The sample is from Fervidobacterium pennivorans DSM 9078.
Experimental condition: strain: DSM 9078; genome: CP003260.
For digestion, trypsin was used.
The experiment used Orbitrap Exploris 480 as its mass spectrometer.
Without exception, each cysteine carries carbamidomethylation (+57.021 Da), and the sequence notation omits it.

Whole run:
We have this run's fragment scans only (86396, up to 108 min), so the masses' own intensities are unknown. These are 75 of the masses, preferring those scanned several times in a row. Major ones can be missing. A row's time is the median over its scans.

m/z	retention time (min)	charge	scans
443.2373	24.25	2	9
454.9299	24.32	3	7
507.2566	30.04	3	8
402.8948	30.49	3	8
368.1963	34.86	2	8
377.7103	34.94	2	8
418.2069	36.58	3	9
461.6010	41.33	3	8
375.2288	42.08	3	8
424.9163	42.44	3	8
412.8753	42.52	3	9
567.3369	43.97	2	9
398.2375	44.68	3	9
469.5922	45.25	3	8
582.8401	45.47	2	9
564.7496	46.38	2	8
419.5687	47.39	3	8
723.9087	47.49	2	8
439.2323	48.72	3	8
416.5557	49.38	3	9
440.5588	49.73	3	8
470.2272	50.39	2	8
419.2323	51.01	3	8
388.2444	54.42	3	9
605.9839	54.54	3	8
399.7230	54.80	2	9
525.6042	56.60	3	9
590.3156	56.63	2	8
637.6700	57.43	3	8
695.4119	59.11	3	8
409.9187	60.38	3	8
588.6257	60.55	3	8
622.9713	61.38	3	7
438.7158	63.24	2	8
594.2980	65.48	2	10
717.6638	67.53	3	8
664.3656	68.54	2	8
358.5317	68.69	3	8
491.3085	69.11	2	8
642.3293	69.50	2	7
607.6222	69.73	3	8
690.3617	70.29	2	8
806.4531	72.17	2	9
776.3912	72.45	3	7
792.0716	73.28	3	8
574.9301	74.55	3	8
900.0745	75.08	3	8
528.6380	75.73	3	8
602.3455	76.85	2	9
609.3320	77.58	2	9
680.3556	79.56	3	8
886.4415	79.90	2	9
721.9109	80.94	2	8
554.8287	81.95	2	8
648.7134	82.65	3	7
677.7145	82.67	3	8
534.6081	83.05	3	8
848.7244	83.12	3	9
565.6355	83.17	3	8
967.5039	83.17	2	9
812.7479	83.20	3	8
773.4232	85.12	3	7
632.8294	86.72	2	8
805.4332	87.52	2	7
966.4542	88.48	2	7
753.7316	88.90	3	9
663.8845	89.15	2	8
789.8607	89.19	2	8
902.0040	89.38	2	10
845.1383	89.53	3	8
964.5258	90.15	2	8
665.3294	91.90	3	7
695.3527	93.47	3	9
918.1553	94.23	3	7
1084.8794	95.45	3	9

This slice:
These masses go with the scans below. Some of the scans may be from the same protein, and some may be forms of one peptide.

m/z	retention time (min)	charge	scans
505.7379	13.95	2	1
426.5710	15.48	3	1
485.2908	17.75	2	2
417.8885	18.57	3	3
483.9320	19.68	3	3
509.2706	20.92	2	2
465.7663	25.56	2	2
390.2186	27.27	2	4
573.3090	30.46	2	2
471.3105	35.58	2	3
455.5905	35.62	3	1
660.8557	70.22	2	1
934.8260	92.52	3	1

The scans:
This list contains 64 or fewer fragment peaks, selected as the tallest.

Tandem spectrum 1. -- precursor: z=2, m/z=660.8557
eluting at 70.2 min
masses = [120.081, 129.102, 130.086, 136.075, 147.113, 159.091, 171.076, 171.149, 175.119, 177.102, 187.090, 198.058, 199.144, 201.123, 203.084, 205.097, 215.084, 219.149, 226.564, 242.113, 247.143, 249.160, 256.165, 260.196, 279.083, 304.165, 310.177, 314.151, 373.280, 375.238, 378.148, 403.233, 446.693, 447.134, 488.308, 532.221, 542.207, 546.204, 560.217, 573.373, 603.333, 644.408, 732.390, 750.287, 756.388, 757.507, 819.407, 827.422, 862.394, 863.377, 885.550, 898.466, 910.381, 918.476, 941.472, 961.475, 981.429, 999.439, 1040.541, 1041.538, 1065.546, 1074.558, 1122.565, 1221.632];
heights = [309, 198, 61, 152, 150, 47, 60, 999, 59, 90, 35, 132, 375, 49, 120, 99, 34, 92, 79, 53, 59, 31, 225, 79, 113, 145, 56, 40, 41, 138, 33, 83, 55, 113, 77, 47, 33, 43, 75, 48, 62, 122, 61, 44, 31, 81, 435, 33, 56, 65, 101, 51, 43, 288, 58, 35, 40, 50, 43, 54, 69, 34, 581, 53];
Ion assignments: 147.11 [y1] | 260.20 [y2] | 373.28 [y3] | 488.31 [y4] | 603.33 [y5] | 819.41 [y7] | 918.48 [y8] | 1065.55 [y9] | 1122.57 [y10] | 1221.63 [y11] | 199.14 [b2] | 256.17 [b3] | 403.23 [b4] | 129.10 [y1-H2O] | 130.09 [y1-NH3] | 171.15 [a2] | 375.24 [a4] | 177.10 [internal GF-CO] | 205.10 [internal GF] | 219.15 [internal FV-CO] | 247.14 [internal FV] | 304.17 [internal VGF] | 447.13 [internal SEDD] | 120.08 [Imm-F]
Interpretation: VVGFVSEDDIIK (99%)
Another precursor seems to contribute: M(ox)MVNAFAEVYK (2+), giving 279.08 [b2] | 310.18 [y2] | 378.15 [b3] | 756.39 [y6] | 910.38 [b8] | 941.47 [y8] | 1040.54 [y9]

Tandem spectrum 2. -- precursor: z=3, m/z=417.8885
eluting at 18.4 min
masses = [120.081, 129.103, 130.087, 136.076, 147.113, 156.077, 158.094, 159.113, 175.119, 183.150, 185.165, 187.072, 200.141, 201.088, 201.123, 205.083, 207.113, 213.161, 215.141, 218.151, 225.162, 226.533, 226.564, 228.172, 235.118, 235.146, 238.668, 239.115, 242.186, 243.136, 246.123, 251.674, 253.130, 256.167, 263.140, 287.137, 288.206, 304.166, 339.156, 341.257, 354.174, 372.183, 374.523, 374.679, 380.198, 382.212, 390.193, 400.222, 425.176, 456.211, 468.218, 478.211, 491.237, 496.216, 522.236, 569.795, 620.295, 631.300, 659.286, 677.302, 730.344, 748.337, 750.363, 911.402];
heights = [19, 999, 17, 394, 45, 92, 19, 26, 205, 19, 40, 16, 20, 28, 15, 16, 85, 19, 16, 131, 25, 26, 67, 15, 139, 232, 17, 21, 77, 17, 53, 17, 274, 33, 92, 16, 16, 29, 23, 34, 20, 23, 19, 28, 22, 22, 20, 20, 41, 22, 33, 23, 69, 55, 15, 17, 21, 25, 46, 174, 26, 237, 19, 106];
Ion assignments: 156.08 [y1] | 253.13 [y2] | 390.19 [y3] | 491.24 [y4] | 246.12 [y4^2] | 677.30 [y6] | 339.16 [y6^2] | 748.34 [y7] | 374.68 [y7^2] | 911.40 [y8] | 456.21 [y8^2] | 569.80 [y10^2] | 242.19 [b2] | 341.26 [b3] | 235.12 [y2-H2O] | 659.29 [y6-H2O] | 225.16 [b2-NH3] | 136.08 [Imm-Y]
Interpretation: LKVYAGETHPH (99%)

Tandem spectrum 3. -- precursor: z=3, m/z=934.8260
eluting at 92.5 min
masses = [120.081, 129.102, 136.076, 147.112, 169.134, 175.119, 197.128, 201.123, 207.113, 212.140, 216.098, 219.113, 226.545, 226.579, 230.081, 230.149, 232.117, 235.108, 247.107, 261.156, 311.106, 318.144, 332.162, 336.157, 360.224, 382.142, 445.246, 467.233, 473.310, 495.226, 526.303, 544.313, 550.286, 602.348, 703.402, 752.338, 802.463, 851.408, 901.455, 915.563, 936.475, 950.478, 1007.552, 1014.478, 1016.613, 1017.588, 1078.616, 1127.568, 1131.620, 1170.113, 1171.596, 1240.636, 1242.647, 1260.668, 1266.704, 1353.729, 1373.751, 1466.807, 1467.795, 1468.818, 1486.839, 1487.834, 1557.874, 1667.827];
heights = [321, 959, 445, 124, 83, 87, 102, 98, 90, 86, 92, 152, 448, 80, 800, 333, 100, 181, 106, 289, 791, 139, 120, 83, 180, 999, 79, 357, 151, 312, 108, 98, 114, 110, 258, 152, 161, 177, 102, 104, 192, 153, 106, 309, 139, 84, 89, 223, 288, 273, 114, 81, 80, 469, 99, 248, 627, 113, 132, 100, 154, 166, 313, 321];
Ion assignments: 175.12 [y1] | 550.29 [y4] | 752.34 [y6] | 851.41 [y7] | 1014.48 [y8] | 1127.57 [y9] | 1240.64 [y10] | 1667.83 [y14] | 1170.11 [y20^2] | 235.11 [b2] | 336.16 [b3] | 1007.55 [b9] | 318.14 [b3-H2O] | 207.11 [a2] | 445.25 [internal PVFT] | 544.31 [internal PVFTV] | 120.08 [Imm-F] | 136.08 [Imm-Y]
Interpretation: YATKPVFTVKPNDTLLYVSDMIMR (60%); or YATKPVFTVKPNDTLLYVADM(ox)IMR (40%)
The evidence is split between these peptides.

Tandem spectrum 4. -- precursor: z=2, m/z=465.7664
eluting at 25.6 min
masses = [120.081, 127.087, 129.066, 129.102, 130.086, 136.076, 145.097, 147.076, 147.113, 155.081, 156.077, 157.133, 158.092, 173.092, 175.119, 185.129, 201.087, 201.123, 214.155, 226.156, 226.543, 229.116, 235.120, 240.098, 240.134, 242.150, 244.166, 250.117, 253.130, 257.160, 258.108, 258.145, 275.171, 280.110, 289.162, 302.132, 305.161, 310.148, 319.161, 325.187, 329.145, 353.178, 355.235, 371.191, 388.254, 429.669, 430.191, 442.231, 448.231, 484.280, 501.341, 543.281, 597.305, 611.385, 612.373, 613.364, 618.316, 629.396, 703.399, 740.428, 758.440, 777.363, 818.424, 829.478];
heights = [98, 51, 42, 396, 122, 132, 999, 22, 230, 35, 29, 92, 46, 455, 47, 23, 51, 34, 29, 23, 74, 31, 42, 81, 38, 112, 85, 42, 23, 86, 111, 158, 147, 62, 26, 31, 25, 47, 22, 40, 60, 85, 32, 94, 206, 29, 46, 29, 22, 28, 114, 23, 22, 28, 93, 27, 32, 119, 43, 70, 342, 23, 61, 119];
Ion assignments: 147.11 [y1] | 275.17 [y2] | 388.25 [y3] | 501.34 [y4] | 629.40 [y5] | 758.44 [y6] | 829.48 [y7] | 173.09 [b2] | 302.13 [b3] | 430.19 [b4] | 543.28 [b5] | 129.10 [y1-H2O] | 130.09 [y1-NH3] | 257.16 [y2-H2O] | 258.15 [y2-NH3] | 612.37 [y5-NH3] | 740.43 [y6-H2O] | 155.08 [b2-H2O] | 145.10 [a2] | 201.09 [internal AE] | 214.16 [internal QI-CO] | 240.10 [internal EQ-H2O] | 242.15 [internal QI] | 258.11 [internal EQ] | 329.15 [internal AEQ] | 355.24 [internal QIL] | 371.19 [internal EQI] | 442.23 [internal AEQI] | 484.28 [internal EQIL]
Interpretation: TAEQILQK (99%)

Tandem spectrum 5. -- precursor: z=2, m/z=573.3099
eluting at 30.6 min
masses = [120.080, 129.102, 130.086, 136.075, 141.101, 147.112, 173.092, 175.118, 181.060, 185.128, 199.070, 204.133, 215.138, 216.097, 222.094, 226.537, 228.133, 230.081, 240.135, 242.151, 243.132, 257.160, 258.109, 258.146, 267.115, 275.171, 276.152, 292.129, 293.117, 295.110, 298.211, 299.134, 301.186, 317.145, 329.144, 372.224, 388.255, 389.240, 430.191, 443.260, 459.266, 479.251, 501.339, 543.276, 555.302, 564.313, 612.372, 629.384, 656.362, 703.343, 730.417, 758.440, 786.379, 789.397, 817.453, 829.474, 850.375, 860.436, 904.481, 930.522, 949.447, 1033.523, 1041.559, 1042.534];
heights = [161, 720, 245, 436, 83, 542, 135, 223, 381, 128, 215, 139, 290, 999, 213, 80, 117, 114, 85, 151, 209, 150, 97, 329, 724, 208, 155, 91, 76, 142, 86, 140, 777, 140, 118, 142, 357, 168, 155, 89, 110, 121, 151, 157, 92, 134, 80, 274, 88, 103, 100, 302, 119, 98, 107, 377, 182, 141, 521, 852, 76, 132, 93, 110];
Relative to scan 4, this peptide measures about 215.09 Da heavier. Shared peaks include that scan's y1, y2, y3, y4, y6 and y7.
Ion assignments: 147.11 [y1] | 275.17 [y2] | 388.26 [y3] | 501.34 [y4] | 758.44 [y6] | 829.47 [y7] | 930.52 [y8] | 216.10 [b2] | 317.15 [b3] | 129.10 [y1-H2O] | 130.09 [y1-NH3] | 257.16 [y2-H2O] | 258.15 [y2-NH3] | 612.37 [y5-NH3] | 1041.56 [y9-NH3] | 199.07 [b2-NH3] | 299.13 [b3-H2O] | 329.14 [internal AEQ] | 430.19 [internal QTAE]
Interpretation: SQTAEQILQK (99%)
Another precursor seems to contribute: MYM(ox)EMAAPGK (2+), giving 204.13 [y2] | 295.11 [b2] | 301.19 [y3] | 372.22 [y4] | 443.26 [y5] | 703.34 [y7] | 850.38 [y8]

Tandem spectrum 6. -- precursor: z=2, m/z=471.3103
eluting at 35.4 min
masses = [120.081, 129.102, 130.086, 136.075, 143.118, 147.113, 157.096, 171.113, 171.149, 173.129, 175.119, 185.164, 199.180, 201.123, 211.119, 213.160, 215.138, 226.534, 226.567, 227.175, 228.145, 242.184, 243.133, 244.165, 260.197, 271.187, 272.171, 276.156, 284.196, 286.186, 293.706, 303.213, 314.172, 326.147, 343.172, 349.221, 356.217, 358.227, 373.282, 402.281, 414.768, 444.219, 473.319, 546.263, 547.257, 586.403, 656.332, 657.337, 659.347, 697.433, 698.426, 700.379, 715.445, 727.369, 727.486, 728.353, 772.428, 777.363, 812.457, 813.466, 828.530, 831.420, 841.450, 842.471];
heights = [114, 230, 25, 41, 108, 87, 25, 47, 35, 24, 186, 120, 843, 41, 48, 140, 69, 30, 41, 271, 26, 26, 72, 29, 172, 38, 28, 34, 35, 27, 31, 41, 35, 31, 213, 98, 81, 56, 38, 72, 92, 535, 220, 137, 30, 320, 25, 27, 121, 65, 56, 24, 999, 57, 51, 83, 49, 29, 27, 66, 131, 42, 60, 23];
Ion assignments: 175.12 [y1] | 303.21 [y2] | 402.28 [y3] | 473.32 [y4] | 586.40 [y5] | 293.71 [y5^2] | 715.45 [y6] | 358.23 [y6^2] | 828.53 [y7] | 414.77 [y7^2] | 227.18 [b2] | 356.22 [b3] | 286.19 [y2-NH3] | 697.43 [y6-H2O] | 698.43 [y6-NH3] | 349.22 [y6-H2O^2] | 199.18 [a2] | 215.14 [internal IE-CO] | 243.13 [internal IE] | 314.17 [internal ELA]
Interpretation: LIELAVKR (50%); or IIELAVKR (50%)
The I/L forms fit the peaks equally well.
Another precursor seems to contribute: GIIIGQEGR (2+), giving 171.11 [b2] | 284.20 [b3] | 546.26 [y5] | 659.35 [y6] | 772.43 [y7]

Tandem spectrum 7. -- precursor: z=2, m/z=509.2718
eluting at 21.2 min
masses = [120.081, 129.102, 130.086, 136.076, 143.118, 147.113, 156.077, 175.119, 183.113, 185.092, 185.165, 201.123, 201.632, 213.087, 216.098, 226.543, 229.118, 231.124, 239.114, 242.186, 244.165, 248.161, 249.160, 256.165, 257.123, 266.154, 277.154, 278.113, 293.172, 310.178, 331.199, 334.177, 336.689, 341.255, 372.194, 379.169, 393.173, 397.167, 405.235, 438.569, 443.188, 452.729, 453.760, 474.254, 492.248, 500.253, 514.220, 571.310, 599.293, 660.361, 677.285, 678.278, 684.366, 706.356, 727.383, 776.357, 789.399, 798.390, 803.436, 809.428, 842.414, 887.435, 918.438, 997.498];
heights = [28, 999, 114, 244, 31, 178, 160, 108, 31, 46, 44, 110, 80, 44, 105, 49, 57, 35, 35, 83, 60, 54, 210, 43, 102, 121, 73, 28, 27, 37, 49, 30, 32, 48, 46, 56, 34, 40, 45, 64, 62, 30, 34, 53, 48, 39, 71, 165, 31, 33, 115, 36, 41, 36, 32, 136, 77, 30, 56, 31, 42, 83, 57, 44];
Against scan 2, the neutral mass is about 234.11 Da lighter. Shared peaks include that scan's b2, b3 and y1. Shifted by that mass, divided by the ion's charge: that scan's y4 to 257.12 (y2 here), y6 to 443.19 (y4 here), y7 to 514.22 (y5 here), y8 to 677.29 (y6 here), y10^2 to 452.73 (y8^2 here).
Ion assignments: 156.08 [y1] | 257.12 [y2] | 443.19 [y4] | 514.22 [y5] | 677.29 [y6] | 776.36 [y7] | 452.73 [y8^2] | 242.19 [b2] | 341.26 [b3] | 239.11 [y2-H2O] | 334.18 [internal VYA] | 136.08 [Imm-Y]
Interpretation: LKVYAGETH (99%)

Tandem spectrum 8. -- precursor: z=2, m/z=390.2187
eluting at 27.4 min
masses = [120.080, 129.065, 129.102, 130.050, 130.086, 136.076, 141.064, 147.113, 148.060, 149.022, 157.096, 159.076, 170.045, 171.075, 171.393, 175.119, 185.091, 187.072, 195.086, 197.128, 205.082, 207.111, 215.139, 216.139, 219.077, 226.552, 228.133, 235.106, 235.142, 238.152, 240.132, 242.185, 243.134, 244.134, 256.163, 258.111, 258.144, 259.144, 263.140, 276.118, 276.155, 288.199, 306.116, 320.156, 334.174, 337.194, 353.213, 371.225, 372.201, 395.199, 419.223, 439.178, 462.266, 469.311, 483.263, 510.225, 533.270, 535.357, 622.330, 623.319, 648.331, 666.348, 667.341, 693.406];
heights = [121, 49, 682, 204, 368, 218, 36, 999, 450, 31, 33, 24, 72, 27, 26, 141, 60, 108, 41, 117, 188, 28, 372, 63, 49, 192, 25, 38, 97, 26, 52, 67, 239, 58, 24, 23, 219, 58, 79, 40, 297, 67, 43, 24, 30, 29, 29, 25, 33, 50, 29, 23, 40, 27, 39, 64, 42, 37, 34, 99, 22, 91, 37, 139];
Against scan 7, this peptide measures about 238.11 Da lighter. Shared peaks include scan 7's b2. Shifted by that mass: that scan's y4 to 205.08 (y2 here), y5 to 276.12 (y3 here), y6 to 439.18 (y4 here).
Ion assignments: 148.06 [y1] | 205.08 [y2] | 276.12 [y3] | 439.18 [y4] | 666.35 [y6] | 242.19 [b2] | 130.05 [y1-H2O] | 187.07 [y2-H2O] | 258.11 [y3-H2O] | 648.33 [y6-H2O] | 334.17 [internal VYA] | 136.08 [Imm-Y]
Interpretation: LKVYAGE (99%)

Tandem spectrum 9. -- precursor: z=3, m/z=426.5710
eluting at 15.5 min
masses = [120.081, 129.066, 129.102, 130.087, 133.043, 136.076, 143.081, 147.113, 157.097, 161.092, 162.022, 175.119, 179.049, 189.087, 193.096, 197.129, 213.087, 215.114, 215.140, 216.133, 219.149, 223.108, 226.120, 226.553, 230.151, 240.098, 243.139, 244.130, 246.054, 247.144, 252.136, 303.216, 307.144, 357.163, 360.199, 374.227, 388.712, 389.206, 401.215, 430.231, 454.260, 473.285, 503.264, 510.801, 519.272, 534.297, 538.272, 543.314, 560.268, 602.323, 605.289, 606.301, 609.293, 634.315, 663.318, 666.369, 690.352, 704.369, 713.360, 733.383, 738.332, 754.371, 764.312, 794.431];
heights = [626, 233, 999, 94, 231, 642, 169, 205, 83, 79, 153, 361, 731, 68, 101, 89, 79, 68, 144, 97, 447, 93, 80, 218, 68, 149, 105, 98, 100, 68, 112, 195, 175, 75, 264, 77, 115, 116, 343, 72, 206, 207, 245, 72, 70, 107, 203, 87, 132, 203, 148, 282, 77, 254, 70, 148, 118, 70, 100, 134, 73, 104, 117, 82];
Ion assignments: 175.12 [y1] | 401.22 [y3] | 538.27 [y4] | 666.37 [y5] | 794.43 [y6] | 454.26 [y7^2] | 510.80 [y8^2] | 388.71 [y6-H2O^2] | 389.21 [y6-NH3^2] | 240.10 [b2-H2O]
Interpretation: EQILQKHPER (99%)

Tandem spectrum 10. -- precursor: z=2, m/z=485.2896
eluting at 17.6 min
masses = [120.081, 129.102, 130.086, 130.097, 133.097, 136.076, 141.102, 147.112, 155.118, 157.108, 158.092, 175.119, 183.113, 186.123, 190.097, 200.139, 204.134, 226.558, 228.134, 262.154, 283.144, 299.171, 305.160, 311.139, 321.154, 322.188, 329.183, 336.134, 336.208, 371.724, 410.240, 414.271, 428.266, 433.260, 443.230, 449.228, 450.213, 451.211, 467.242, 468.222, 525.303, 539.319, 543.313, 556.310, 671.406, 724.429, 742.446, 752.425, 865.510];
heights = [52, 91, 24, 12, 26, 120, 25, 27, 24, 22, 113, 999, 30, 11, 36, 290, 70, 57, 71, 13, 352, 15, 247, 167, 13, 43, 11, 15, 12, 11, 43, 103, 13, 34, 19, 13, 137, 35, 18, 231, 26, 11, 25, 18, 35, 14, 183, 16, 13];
Ion assignments: 147.11 [y1] | 204.13 [y2] | 414.27 [y4] | 543.31 [y5] | 671.41 [y6] | 336.21 [y6^2] | 742.45 [y7] | 371.72 [y7^2] | 428.27 [y8^2] | 228.13 [b2] | 299.17 [b3] | 556.31 [b5] | 129.10 [y1-H2O] | 130.09 [y1-NH3] | 186.12 [y2-H2O] | 525.30 [y5-H2O] | 724.43 [y7-H2O] | 410.24 [b4-NH3] | 200.14 [a2] | 329.18 [internal AKE]
Interpretation: NIAKEPIGK (99%)

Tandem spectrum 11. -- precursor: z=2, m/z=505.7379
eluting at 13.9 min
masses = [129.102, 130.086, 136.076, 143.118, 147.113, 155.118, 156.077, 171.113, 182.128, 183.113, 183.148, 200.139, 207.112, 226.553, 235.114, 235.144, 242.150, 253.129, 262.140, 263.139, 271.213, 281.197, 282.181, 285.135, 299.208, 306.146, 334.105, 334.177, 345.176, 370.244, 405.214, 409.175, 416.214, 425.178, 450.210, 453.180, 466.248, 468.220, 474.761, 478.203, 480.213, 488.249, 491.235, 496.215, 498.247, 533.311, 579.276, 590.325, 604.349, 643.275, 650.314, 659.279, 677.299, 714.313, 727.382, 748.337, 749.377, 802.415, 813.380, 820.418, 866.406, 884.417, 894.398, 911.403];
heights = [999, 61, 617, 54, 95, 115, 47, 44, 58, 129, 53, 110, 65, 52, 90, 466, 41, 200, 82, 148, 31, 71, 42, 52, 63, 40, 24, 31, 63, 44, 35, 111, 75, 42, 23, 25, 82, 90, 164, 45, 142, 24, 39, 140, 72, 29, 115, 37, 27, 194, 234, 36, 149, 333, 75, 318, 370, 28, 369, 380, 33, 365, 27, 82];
Compared with scan 2, the neutral mass is about 241.18 Da lighter. The peaks in common include scan 2's y1, y2, y4, y6, y7 and y8.
Ion assignments: 156.08 [y1] | 253.13 [y2] | 491.24 [y4] | 677.30 [y6] | 748.34 [y7] | 911.40 [y8] | 263.14 [b2] | 334.18 [b3] | 235.14 [a2] | 425.18 [internal GETH] | 136.08 [Imm-Y]
Interpretation: VYAGETHPH (99%)

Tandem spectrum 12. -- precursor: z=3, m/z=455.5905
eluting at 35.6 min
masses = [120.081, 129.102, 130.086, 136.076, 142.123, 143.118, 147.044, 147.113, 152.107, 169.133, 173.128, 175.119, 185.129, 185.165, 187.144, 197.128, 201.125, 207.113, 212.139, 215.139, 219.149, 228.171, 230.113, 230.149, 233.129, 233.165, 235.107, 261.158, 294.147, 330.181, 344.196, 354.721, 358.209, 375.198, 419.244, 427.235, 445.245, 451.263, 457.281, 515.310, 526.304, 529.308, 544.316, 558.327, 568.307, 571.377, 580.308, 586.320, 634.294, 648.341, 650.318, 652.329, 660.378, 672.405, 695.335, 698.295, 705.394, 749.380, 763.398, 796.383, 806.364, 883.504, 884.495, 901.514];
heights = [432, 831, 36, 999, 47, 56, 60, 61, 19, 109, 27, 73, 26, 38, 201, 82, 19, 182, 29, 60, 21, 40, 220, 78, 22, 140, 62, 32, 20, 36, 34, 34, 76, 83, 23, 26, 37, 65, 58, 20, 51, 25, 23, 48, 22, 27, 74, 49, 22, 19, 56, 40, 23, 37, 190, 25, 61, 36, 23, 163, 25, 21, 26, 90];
Ion assignments: 230.11 [y2] | 358.21 [y3] | 457.28 [y4] | 558.33 [y5] | 705.39 [y6] | 901.51 [y8] | 451.26 [y8^2] | 515.31 [y9^2] | 235.11 [b2] | 660.38 [b6] | 344.20 [y6-H2O^2] | 883.50 [y8-H2O] | 884.50 [y8-NH3] | 207.11 [a2] | 169.13 [internal PV-CO] | 173.13 [internal TV-CO] | 197.13 [internal PV] | 201.13 [internal TV] | 212.14 [internal TK-H2O] | 228.17 [internal VK] | 230.15 [internal TK] | 445.25 [internal PVFT] | 544.32 [internal PVFTV] | 672.41 [internal PVFTVK] | 120.08 [Imm-F] | 136.08 [Imm-Y]
Interpretation: YATKPVFTVKPN (99%)

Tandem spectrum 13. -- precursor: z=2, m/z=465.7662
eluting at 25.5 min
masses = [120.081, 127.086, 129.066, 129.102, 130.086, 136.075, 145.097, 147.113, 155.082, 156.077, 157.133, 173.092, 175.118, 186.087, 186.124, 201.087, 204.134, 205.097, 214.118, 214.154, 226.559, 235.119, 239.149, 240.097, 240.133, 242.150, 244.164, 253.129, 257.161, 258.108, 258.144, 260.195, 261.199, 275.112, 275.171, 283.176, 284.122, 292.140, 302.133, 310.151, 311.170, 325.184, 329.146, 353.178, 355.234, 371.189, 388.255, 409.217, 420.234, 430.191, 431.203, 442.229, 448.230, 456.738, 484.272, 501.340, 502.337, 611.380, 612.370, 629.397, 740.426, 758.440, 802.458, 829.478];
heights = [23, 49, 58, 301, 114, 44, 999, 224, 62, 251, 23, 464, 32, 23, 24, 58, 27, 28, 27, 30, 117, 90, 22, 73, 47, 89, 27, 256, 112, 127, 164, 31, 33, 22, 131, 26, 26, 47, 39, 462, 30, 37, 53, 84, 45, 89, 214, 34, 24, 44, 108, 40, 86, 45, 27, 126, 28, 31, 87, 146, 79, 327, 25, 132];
The same precursor as scan 4 and at about the same time. Recurring here: that scan's b4, y1, y2, y3, y4, y5, y6 and y7.
Ion assignments: 147.11 [y1] | 275.17 [y2] | 388.26 [y3] | 501.34 [y4] | 629.40 [y5] | 758.44 [y6] | 829.48 [y7] | 173.09 [b2] | 302.13 [b3] | 430.19 [b4] | 129.10 [y1-H2O] | 130.09 [y1-NH3] | 257.16 [y2-H2O] | 258.14 [y2-NH3] | 612.37 [y5-NH3] | 740.43 [y6-H2O] | 155.08 [b2-H2O] | 284.12 [b3-H2O] | 145.10 [a2] | 201.09 [internal AE] | 214.15 [internal QI-CO] | 240.10 [internal EQ-H2O] | 242.15 [internal QI] | 258.11 [internal EQ] | 329.15 [internal AEQ] | 355.23 [internal QIL] | 371.19 [internal EQI] | 442.23 [internal AEQI]
Interpretation: TAEQILQK (99%)

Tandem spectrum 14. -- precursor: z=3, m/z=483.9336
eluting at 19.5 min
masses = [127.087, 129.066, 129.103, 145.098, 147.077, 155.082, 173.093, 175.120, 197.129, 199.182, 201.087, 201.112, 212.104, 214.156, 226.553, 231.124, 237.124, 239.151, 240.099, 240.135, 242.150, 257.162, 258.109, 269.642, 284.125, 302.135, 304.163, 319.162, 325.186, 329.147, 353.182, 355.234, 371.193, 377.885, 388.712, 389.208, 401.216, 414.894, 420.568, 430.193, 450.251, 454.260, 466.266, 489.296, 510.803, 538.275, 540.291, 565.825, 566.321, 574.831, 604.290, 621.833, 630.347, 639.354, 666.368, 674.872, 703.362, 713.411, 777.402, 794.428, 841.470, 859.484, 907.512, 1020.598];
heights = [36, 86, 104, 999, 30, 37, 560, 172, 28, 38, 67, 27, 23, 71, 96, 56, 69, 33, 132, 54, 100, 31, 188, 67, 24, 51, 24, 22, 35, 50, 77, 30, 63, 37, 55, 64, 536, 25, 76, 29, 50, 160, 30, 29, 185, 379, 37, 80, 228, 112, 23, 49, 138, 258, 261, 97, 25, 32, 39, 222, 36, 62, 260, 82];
Against scan 9, the neutral mass is about 172.09 Da heavier. Shared peaks include scan 9's y1, y3, y4, y5, y6, y7^2 and y8^2.
Ion assignments: 175.12 [y1] | 304.16 [y2] | 401.22 [y3] | 201.11 [y3^2] | 538.28 [y4] | 269.64 [y4^2] | 666.37 [y5] | 794.43 [y6] | 907.51 [y7] | 454.26 [y7^2] | 1020.60 [y8] | 510.80 [y8^2] | 574.83 [y9^2] | 639.35 [y10^2] | 674.87 [y11^2] | 450.25 [y11^3] | 173.09 [b2] | 302.14 [b3] | 430.19 [b4] | 777.40 [y6-NH3] | 388.71 [y6-H2O^2] | 389.21 [y6-NH3^2] | 565.83 [y9-H2O^2] | 566.32 [y9-NH3^2] | 630.35 [y10-H2O^2] | 155.08 [b2-H2O] | 284.13 [b3-H2O] | 145.10 [a2] | 201.09 [internal AE] | 214.16 [internal QI-CO] | 240.10 [internal EQ-H2O] | 242.15 [internal QI] | 257.16 [internal QK] | 258.11 [internal EQ] | 329.15 [internal AEQ] | 353.18 [internal EQI-H2O] | 355.23 [internal QIL] | 371.19 [internal EQI]
Interpretation: TAEQILQKHPER (99%)

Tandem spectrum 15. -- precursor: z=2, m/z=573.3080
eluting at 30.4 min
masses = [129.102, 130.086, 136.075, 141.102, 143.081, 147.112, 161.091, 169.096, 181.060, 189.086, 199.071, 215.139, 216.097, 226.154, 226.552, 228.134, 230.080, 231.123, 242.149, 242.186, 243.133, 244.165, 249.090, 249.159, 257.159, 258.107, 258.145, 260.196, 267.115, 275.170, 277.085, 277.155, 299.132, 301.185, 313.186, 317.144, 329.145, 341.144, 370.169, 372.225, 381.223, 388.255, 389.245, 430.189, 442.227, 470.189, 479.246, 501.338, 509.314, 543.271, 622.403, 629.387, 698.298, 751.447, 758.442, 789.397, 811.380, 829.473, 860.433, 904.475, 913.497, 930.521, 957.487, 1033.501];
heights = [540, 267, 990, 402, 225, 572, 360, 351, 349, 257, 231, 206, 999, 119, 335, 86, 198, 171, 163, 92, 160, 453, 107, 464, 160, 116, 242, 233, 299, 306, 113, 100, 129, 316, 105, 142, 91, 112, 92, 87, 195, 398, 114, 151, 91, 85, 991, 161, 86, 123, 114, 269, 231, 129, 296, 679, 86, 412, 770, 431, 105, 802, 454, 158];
The same precursor as scan 5 and at about the same time. Recurring here: scan 5's b3, y1, y2, y3, y4, y6, y7 and y8.
Ion assignments: 147.11 [y1] | 275.17 [y2] | 388.26 [y3] | 501.34 [y4] | 758.44 [y6] | 829.47 [y7] | 930.52 [y8] | 216.10 [b2] | 317.14 [b3] | 129.10 [y1-H2O] | 130.09 [y1-NH3] | 257.16 [y2-H2O] | 258.15 [y2-NH3] | 913.50 [y8-NH3] | 199.07 [b2-NH3] | 299.13 [b3-H2O] | 370.17 [b4-H2O] | 329.15 [internal AEQ] | 430.19 [internal QTAE] | 442.23 [internal AEQI]
Interpretation: SQTAEQILQK (90%)
Another precursor seems to contribute: LYM(ox)EDGEIELKHPK (3+), giving 244.17 [y2] | 277.16 [b2] | 381.22 [y3] | 509.31 [y4] | 622.40 [y5] | 751.45 [y6]

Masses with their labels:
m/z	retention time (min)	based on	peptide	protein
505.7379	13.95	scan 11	VYAGETHPH	rplM
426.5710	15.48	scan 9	EQILQKHPER	rplM
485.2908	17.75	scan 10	NIAKEPIGK	Transcriptional regulator containing CBS domains (H9UCE1)
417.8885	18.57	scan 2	LKVYAGETHPH	rplM
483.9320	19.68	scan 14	TAEQILQKHPER	rplM
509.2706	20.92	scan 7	LKVYAGETH	rplM
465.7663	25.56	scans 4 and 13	TAEQILQK	rplM
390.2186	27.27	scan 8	LKVYAGE	rplM
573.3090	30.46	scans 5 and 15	SQTAEQILQK	rplM
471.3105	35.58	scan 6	LIELAVKR (I or L uncertain)	rplM
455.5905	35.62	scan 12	YATKPVFTVKPN	Transcriptional regulator containing CBS domains (H9UCE1)
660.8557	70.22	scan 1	VVGFVSEDDIIK	Transcriptional regulator containing CBS domains (H9UCE1)
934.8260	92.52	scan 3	YATKPVFTVKPNDTLLYVSDMIMR (uncertain)	Transcriptional regulator containing CBS domains (H9UCE1), if the peptide is right

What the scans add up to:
- Scans 1, 10 and 12: 3 peptides of Transcriptional regulator containing CBS domains (Ferpe_1079, H9UCE1). These scans cover residues 47-58 and 86-106 of its 155 residues. Scan 3 may belong here too.
- Scans 2, 4, 5, 6, 7, 8, 9, 11, 13, 14 and 15: 9 peptides of Large ribosomal subunit protein uL13 (rplM, H9U9R4). These scans cover residues 91-112 and 127-137 of its 148 residues.